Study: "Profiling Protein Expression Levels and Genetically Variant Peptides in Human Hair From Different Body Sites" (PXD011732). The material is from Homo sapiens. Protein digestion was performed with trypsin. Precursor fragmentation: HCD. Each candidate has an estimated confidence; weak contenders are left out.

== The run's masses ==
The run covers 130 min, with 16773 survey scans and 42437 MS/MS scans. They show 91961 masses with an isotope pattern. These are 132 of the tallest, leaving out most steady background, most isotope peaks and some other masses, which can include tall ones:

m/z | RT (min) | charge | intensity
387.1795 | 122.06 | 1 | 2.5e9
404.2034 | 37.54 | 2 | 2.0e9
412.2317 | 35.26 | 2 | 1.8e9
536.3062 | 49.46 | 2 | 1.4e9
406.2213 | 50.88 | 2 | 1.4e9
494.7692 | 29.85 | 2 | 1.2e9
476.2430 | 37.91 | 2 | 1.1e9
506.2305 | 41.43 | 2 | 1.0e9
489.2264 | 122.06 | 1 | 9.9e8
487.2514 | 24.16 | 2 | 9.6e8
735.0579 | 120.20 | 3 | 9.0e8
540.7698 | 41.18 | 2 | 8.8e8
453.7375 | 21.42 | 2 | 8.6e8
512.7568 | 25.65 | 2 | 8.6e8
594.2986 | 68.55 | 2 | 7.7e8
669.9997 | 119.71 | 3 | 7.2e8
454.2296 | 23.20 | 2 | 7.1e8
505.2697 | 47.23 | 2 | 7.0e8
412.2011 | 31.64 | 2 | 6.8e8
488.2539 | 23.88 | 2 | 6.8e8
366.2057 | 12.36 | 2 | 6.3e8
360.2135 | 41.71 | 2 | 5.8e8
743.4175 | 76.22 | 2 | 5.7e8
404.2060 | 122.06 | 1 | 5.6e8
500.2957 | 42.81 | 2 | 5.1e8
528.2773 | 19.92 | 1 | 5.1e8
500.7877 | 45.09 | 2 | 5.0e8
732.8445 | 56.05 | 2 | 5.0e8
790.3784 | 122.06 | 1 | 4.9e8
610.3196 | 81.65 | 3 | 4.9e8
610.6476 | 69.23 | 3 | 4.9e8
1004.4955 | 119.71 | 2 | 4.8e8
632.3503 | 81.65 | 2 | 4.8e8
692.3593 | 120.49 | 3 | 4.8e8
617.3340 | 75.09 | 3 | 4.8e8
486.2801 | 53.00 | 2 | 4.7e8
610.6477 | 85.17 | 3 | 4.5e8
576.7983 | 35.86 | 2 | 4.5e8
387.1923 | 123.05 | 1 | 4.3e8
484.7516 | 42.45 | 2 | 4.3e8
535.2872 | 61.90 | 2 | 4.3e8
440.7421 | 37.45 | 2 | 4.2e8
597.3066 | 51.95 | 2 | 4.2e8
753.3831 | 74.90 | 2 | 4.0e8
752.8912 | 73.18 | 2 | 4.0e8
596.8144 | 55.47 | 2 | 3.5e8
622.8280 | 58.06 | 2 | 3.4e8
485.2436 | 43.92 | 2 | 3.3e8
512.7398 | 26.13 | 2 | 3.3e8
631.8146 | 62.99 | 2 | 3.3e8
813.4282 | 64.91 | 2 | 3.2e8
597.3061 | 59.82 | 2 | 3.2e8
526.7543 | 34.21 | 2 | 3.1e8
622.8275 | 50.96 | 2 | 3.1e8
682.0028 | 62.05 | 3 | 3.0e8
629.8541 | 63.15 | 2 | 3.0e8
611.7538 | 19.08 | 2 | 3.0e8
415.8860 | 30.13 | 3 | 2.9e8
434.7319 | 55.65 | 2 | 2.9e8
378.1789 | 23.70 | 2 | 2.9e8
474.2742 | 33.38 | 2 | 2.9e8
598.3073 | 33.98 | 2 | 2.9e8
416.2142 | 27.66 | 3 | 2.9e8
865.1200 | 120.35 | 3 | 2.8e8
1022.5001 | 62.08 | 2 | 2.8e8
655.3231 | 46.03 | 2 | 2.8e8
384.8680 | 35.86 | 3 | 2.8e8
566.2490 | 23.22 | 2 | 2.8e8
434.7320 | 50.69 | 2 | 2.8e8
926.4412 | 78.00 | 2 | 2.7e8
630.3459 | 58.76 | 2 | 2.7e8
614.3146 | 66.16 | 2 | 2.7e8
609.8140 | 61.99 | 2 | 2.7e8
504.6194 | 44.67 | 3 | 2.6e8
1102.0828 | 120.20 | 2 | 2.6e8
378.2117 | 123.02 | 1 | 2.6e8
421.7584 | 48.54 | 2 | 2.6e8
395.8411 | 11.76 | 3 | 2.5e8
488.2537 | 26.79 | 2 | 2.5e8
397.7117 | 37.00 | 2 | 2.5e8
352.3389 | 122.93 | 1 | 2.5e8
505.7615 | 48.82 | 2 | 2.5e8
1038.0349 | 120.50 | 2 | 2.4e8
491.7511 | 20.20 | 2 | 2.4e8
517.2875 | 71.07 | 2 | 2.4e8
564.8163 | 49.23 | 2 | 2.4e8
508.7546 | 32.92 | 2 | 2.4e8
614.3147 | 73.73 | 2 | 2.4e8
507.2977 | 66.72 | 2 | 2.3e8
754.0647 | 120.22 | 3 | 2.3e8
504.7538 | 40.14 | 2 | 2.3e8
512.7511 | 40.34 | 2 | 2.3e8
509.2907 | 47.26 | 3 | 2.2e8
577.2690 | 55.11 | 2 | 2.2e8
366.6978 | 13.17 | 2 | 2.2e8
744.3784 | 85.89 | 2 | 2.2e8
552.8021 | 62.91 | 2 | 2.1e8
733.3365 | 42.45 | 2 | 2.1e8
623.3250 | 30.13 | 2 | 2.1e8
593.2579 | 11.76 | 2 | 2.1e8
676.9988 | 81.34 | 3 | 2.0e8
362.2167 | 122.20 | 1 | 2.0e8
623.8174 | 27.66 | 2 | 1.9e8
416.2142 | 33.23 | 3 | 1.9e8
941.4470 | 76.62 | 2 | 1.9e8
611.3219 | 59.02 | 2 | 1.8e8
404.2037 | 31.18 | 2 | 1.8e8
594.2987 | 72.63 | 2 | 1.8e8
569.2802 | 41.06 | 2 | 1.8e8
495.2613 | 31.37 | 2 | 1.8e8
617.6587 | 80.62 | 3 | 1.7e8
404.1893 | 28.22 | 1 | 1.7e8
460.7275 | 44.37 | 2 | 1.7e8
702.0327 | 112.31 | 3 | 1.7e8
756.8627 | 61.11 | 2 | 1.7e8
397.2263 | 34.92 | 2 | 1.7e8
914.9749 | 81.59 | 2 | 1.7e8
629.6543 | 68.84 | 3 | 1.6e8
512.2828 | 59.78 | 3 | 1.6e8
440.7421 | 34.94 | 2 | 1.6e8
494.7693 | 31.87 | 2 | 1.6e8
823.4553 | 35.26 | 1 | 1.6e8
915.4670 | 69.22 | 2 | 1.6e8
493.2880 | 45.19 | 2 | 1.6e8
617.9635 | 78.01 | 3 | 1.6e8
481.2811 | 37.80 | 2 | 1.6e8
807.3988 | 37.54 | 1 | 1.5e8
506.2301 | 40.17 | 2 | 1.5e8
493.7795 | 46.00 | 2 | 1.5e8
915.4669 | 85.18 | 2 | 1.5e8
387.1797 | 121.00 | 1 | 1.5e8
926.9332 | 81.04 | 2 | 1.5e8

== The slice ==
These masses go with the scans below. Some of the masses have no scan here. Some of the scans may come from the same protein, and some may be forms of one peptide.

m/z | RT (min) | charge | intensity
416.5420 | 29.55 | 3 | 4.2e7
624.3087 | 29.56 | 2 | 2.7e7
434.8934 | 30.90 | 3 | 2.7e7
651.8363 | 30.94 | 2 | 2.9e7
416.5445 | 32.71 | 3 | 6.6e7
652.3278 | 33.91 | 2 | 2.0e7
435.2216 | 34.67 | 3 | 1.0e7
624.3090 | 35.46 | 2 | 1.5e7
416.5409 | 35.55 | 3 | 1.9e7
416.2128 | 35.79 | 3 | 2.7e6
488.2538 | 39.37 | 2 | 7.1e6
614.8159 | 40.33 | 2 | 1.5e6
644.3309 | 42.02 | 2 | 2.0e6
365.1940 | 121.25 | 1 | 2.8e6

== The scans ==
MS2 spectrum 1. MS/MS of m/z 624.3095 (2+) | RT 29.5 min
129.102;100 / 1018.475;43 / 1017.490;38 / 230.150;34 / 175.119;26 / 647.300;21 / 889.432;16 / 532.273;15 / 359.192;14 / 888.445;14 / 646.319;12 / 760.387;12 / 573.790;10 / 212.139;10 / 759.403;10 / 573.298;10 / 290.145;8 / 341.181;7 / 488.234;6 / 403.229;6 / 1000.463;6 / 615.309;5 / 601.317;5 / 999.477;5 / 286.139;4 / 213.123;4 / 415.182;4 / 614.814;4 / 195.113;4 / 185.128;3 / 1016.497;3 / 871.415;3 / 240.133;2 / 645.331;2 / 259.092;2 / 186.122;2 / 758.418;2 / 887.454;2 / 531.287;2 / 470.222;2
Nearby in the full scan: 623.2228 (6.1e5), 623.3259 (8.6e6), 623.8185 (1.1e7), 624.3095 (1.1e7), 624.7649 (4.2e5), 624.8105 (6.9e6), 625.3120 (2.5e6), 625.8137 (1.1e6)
Fragment annotation:
175.119  y1
212.139  b2-H2O
213.123  b2-NH3
230.150  b2
259.092  internal EE
290.145  y2
341.181  b3-H2O
359.192  b3
403.229  y3
470.222  b4-H2O
488.234  b4
532.273  y4
573.790  y9++
601.317  b5
615.309  prec-H2O++
647.300  y5
760.387  y6
871.415  y7-H2O
889.432  y7
1000.463  y8-H2O
1018.475  y8
Sequence: TKEEIN[+0.9840]ELN[+0.9840]R (confidence 0.99)
Source protein: Keratin, type II cuticular Hb6 (KRT86, O43790) (or a close relative)

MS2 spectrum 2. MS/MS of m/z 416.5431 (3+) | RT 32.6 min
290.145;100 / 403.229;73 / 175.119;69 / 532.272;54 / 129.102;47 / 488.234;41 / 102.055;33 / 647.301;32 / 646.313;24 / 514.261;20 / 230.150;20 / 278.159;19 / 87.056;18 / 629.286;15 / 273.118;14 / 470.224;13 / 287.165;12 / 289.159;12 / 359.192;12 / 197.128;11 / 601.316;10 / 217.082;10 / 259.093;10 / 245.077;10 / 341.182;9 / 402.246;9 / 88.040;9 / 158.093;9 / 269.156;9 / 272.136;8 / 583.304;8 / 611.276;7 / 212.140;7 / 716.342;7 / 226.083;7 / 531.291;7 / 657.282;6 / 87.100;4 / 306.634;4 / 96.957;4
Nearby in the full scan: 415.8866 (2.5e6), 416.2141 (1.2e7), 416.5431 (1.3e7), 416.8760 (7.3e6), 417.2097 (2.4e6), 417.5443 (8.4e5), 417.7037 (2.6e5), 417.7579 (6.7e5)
The same neutral mass as scan 1, in a different charge state, but 3 min later. Shared peaks include scan 1's b3, b4, b5, y1, y2, y3, y4 and y5.
Fragment annotation:
102.055  immonium E
158.093  y1-NH3
175.119  y1
212.140  b2-H2O
217.082  internal N[+0.9840]E-CO
230.150  b2
245.077  internal N[+0.9840]E
259.093  internal EE
272.136  y2-H2O
273.118  y2-NH3
290.145  y2
341.182  b3-H2O
359.192  b3
403.229  y3
470.224  b4-H2O
488.234  b4
514.261  y4-H2O
532.272  y4
583.304  b5-H2O
601.316  b5
629.286  y5-H2O
647.301  y5
716.342  b6
Sequence: TKEEIN[+0.9840]ELN[+0.9840]R (confidence 0.98)
Source protein: Keratin, type II cuticular Hb6 (KRT86, O43790) (or a close relative)

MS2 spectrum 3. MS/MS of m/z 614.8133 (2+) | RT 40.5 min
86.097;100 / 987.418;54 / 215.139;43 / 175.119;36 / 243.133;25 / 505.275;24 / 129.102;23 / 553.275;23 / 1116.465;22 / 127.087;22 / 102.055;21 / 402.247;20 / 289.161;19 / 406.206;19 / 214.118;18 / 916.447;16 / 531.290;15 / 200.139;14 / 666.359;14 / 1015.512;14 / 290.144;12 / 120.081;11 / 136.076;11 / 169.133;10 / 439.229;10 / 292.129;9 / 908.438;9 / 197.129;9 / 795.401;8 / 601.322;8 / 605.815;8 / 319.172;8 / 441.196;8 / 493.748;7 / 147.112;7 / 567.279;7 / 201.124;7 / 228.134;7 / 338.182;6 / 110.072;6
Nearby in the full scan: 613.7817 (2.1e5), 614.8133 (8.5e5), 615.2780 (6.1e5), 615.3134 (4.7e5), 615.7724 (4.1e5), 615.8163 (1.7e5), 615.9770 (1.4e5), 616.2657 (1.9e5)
Fragment annotation:
86.097  immonium L/I
102.055  immonium E
175.119  y1
289.161  y2
402.247  y3
531.290  y4
601.322  b5
605.815  prec-H2O++
Sequence: TKEEIN[-17.0265]ELNR (confidence 0.85)
Source protein: Keratin, type II cuticular Hb6 (KRT86, O43790) (or a close relative)

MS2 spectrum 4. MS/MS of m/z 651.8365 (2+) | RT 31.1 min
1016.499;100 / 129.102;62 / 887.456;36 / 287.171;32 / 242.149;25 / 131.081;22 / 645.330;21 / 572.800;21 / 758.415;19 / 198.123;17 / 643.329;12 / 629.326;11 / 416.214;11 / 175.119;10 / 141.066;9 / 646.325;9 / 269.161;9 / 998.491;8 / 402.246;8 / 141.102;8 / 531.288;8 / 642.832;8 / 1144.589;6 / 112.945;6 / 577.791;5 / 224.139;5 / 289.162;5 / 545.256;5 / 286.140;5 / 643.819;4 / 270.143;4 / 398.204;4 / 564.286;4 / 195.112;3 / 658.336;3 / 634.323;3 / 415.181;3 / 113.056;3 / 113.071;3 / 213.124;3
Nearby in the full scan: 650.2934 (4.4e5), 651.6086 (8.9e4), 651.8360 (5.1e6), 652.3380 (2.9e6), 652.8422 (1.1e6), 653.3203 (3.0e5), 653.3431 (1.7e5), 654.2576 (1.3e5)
Compared with scan 3, the neutral mass is about 74.05 Da heavier. The peaks in common include scan 3's y1, y2, y3 and y4.
Fragment annotation:
131.081  a1
175.119  y1
269.161  b2-H2O
270.143  b2-NH3
287.171  b2
289.162  y2
398.204  b3-H2O
402.246  y3
416.214  b3
531.288  y4
545.256  b4
564.286  y9-NH3++
572.800  y9++
642.832  prec-H2O++
643.329  prec-H2O++ isotope
645.330  y5
658.336  b5
758.415  y6
887.456  y7
998.491  y8-H2O
1016.499  y8
1144.589  y9
Sequence: [+57.0215]-TKEEINELNR (confidence 0.85)
Source protein: Keratin, type II cuticular Hb6 (KRT86, O43790) (or a close relative)

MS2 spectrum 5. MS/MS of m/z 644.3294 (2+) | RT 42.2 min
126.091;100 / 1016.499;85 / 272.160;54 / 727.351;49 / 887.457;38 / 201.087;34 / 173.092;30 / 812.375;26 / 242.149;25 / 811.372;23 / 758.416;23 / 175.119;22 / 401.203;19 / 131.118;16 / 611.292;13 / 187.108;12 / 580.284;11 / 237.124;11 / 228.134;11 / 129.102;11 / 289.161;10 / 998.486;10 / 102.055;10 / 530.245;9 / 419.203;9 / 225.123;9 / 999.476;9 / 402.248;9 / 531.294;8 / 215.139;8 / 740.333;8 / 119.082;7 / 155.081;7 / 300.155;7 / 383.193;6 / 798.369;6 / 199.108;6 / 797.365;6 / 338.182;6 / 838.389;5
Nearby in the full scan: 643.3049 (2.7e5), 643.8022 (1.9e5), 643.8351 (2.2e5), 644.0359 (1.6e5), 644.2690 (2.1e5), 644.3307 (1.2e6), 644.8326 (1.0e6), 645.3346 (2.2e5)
Relative to scan 4, this peptide measures about 15.01 Da lighter. Recurring here: scan 4's y1, y2, y3, y6, y7 and y8. Moved by the same mass: that scan's b2 to 272.160, b3 to 401.203, b4 to 530.245.
Fragment annotation:
102.055  immonium E
126.091  immonium K(ac)-NH3
175.119  y1
228.134  internal IN
272.160  b2
289.161  y2
300.155  internal K[+42.0106]E
383.193  b3-H2O
401.203  b3
402.248  y3
530.245  b4
758.416  y6
887.457  y7
998.486  y8-H2O
999.476  y8-NH3
1016.499  y8
Sequence: TK[+42.0106]EEINELNR (confidence 0.75) / [+42.0106]-TKEEINELNR (confidence 0.15)
The fragments leave the site open.
Source protein: Keratin, type II cuticular Hb6 (KRT86, O43790) (or a close relative)

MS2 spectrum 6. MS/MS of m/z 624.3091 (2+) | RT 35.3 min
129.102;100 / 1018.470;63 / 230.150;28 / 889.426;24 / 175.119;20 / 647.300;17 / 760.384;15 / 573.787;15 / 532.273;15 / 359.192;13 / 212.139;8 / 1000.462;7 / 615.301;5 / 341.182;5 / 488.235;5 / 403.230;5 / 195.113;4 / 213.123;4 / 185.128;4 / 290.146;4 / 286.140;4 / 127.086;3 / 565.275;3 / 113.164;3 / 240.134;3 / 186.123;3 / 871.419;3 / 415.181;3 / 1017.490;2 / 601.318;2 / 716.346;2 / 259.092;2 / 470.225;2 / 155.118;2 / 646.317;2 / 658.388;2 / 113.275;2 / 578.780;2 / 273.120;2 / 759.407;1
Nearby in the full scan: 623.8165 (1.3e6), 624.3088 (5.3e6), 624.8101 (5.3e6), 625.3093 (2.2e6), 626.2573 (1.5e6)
The same precursor as scan 1, but 6 min later. The peaks in common include that scan's y2, y3, y4, y5, y6, y7, y8 and y9++.
Fragment annotation:
175.119  y1
212.139  b2-H2O
213.123  b2-NH3
230.150  b2
259.092  internal EE
273.120  y2-NH3
290.146  y2
341.182  b3-H2O
359.192  b3
403.230  y3
470.225  b4-H2O
488.235  b4
532.273  y4
565.275  y9-NH3++
573.787  y9++
601.318  b5
615.301  prec-H2O++
647.300  y5
716.346  b6
760.384  y6
871.419  y7-H2O
889.426  y7
1000.462  y8-H2O
1018.470  y8
Sequence: TKEEIN[+0.9840]ELN[+0.9840]R (confidence 0.99)
Source protein: Keratin, type II cuticular Hb6 (KRT86, O43790) (or a close relative)

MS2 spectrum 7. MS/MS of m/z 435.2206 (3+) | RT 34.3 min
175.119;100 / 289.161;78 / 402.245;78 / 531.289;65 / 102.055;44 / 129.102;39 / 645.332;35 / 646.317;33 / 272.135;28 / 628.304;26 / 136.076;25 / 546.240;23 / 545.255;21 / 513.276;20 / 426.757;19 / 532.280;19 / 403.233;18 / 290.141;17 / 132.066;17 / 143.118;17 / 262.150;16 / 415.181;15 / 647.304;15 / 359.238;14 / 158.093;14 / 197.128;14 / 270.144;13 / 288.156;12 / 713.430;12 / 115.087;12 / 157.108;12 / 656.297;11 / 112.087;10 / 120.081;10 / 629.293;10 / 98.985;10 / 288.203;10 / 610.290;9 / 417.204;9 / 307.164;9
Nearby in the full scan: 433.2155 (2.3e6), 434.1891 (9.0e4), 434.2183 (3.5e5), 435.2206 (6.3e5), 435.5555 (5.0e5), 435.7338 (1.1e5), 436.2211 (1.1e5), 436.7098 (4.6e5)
Compared with scan 4, the neutral mass is about 0.98 Da heavier. The peaks in common include that scan's y1, y2, y3, y4 and y5. Moved by the same mass: scan 4's b2 to 288.156, b4 to 546.240.
Fragment annotation:
102.055  immonium E
112.087  immonium R-NH3
157.108  y1-H2O
158.093  y1-NH3
175.119  y1
270.144  b2-H2O
272.135  y2-NH3
288.156  b2
289.161  y2
402.245  y3
513.276  y4-H2O
531.289  y4
546.240  b4
628.304  y5-NH3
645.332  y5
Sequence: TK[+58.0055]EEINELNR (confidence 0.65) / [+58.0055]-TKEEINELNR (confidence 0.05)
The fragments leave the site open.
Source protein: Keratin, type II cuticular Hb6 (KRT86, O43790) (or a close relative), if the peptide is right

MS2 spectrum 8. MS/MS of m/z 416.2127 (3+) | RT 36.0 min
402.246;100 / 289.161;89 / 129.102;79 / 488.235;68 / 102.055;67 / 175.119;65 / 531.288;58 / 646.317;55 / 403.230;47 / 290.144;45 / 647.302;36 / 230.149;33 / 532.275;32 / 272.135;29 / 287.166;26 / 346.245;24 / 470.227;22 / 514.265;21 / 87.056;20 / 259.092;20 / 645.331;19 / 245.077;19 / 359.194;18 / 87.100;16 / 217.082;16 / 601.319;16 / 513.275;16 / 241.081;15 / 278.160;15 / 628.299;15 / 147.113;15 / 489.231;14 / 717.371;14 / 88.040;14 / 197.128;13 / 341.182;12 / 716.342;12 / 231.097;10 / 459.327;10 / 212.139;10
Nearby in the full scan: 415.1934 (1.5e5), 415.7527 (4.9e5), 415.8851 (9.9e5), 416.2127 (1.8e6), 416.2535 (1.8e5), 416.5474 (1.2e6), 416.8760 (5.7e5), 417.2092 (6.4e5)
Against scan 6, the neutral mass is about 0.99 Da lighter. Recurring here: scan 6's b2, b3, b4, b5, b6 and y1. Moved by the same mass: scan 6's y2 to 289.161, y3 to 402.246, y4 to 531.288, y5 to 646.317.
Fragment annotation:
87.056  immonium N
102.055  immonium E
175.119  y1
212.139  b2-H2O
217.082  internal N[+0.9840]E-CO
230.149  b2
231.097  internal EE-CO
241.081  internal EE-H2O
245.077  internal N[+0.9840]E
259.092  internal EE
272.135  y2-NH3
289.161  y2
341.182  b3-H2O
359.194  b3
402.246  y3
470.227  b4-H2O
488.235  b4
513.275  y4-H2O
514.265  y4-NH3
531.288  y4
601.319  b5
628.299  y5-H2O
646.317  y5
716.342  b6
Sequence: TKEEIN[+0.9840]ELNR (confidence 0.90)
Source protein: Keratin, type II cuticular Hb6 (KRT86, O43790) (or a close relative)

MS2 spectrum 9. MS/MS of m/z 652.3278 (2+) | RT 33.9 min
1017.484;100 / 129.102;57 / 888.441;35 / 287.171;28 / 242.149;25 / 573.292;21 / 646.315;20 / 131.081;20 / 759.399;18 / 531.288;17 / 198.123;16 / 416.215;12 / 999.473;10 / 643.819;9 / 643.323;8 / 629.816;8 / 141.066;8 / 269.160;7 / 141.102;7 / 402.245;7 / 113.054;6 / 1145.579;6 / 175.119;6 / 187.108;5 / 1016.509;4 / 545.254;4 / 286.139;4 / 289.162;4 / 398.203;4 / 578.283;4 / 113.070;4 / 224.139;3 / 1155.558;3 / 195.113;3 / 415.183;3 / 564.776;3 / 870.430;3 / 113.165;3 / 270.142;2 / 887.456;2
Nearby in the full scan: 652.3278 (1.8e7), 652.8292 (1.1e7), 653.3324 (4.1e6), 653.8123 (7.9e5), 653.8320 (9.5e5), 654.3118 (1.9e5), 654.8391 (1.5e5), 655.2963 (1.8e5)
Fragment annotation:
175.119  y1
270.142  b2-H2O
289.162  y2
402.245  y3
531.288  y4
643.323  prec-H2O++
643.819  prec-NH3++
870.430  y7-NH3
887.456  y7
999.473  y8-NH3
1016.509  y8
Sequence: TK[+58.0055]EEINELNR (confidence 0.40)
Source protein: Keratin, type II cuticular Hb6 (KRT86, O43790) (or a close relative), if the peptide is right

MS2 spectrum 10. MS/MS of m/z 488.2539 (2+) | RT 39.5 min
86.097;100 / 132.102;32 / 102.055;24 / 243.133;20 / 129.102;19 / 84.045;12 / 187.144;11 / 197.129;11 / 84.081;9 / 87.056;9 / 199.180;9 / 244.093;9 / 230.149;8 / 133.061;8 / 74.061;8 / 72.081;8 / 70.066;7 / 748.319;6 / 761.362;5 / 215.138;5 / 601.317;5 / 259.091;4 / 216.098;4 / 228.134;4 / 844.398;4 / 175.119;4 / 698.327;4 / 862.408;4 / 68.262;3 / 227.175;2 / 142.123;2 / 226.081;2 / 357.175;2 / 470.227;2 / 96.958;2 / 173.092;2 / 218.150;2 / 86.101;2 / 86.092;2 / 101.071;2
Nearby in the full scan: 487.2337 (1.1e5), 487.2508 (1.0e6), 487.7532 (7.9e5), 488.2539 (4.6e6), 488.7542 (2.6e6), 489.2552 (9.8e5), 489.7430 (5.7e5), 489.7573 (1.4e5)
Fragment annotation:
74.061  a1
84.045  immonium E-H2O
84.081  immonium K-NH3
86.097  immonium L/I
87.056  immonium N
102.055  immonium E
132.102  y1
216.098  internal NE-CO
226.081  internal NE-H2O
228.134  internal IN
230.149  b2
243.133  y2-H2O
244.093  internal NE
259.091  internal EE
357.175  y3-H2O
470.227  b4-H2O
601.317  b5
698.327  b6-NH3
844.398  b7
Sequence: TKEEINEL (confidence 0.45)
Source protein: Keratin, type II cuticular Hb6 (KRT86, O43790) (or a close relative), if the peptide is right

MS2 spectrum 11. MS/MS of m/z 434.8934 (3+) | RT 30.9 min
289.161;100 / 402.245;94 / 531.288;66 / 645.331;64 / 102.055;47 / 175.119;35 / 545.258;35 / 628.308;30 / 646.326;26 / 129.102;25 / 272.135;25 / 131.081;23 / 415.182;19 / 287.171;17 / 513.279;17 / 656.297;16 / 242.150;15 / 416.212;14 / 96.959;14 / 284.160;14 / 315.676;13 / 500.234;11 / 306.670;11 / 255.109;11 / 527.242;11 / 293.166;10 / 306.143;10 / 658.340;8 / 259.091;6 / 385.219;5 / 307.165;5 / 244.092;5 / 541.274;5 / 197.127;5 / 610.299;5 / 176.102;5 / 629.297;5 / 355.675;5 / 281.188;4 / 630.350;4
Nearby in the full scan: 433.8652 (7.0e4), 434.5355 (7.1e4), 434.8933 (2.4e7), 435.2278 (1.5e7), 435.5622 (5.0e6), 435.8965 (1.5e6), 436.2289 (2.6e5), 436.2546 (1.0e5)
The same neutral mass as scan 4, at another charge and at about the same time. The peaks in common include that scan's b3, b4, b5, y1, y2, y3, y4 and y5.
Fragment annotation:
102.055  immonium E
131.081  a1
175.119  y1
244.092  internal NE
259.091  internal EE
272.135  y2-NH3
287.171  b2
289.161  y2
385.219  y3-NH3
402.245  y3
416.212  b3
513.279  y4-H2O
527.242  b4-H2O
531.288  y4
545.258  b4
628.308  y5-NH3
645.331  y5
658.340  b5
Sequence: [+57.0215]-TKEEINELNR (confidence 0.65) / TK[+57.0215]EEINELNR (confidence 0.05)
The fragments leave the site open.
Source protein: Keratin, type II cuticular Hb6 (KRT86, O43790) (or a close relative), if the peptide is right

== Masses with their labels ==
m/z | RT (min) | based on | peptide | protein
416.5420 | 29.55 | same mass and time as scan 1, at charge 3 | TKEEIN[+0.9840]ELN[+0.9840]R | KRT86 (or a close relative)
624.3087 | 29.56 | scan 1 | TKEEIN[+0.9840]ELN[+0.9840]R | KRT86 (or a close relative)
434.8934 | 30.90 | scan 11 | [+57.0215]-TKEEINELNR (uncertain) | KRT86 (or a close relative), if the peptide is right
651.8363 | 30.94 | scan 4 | [+57.0215]-TKEEINELNR | KRT86 (or a close relative)
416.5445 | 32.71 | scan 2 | TKEEIN[+0.9840]ELN[+0.9840]R | KRT86 (or a close relative)
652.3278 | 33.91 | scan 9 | TK[+58.0055]EEINELNR (only a guess) | KRT86 (or a close relative), if the peptide is right
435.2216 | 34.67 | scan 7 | TK[+58.0055]EEINELNR (uncertain) | KRT86 (or a close relative), if the peptide is right
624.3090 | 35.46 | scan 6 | TKEEIN[+0.9840]ELN[+0.9840]R | KRT86 (or a close relative)
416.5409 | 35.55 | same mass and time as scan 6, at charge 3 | TKEEIN[+0.9840]ELN[+0.9840]R | KRT86 (or a close relative)
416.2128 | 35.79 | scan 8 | TKEEIN[+0.9840]ELNR | KRT86 (or a close relative)
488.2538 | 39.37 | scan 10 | TKEEINEL (only a guess) | KRT86 (or a close relative), if the peptide is right
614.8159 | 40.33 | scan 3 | TKEEIN[-17.0265]ELNR | KRT86 (or a close relative)
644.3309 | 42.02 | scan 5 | TK[+42.0106]EEINELNR (site uncertain) | KRT86 (or a close relative)
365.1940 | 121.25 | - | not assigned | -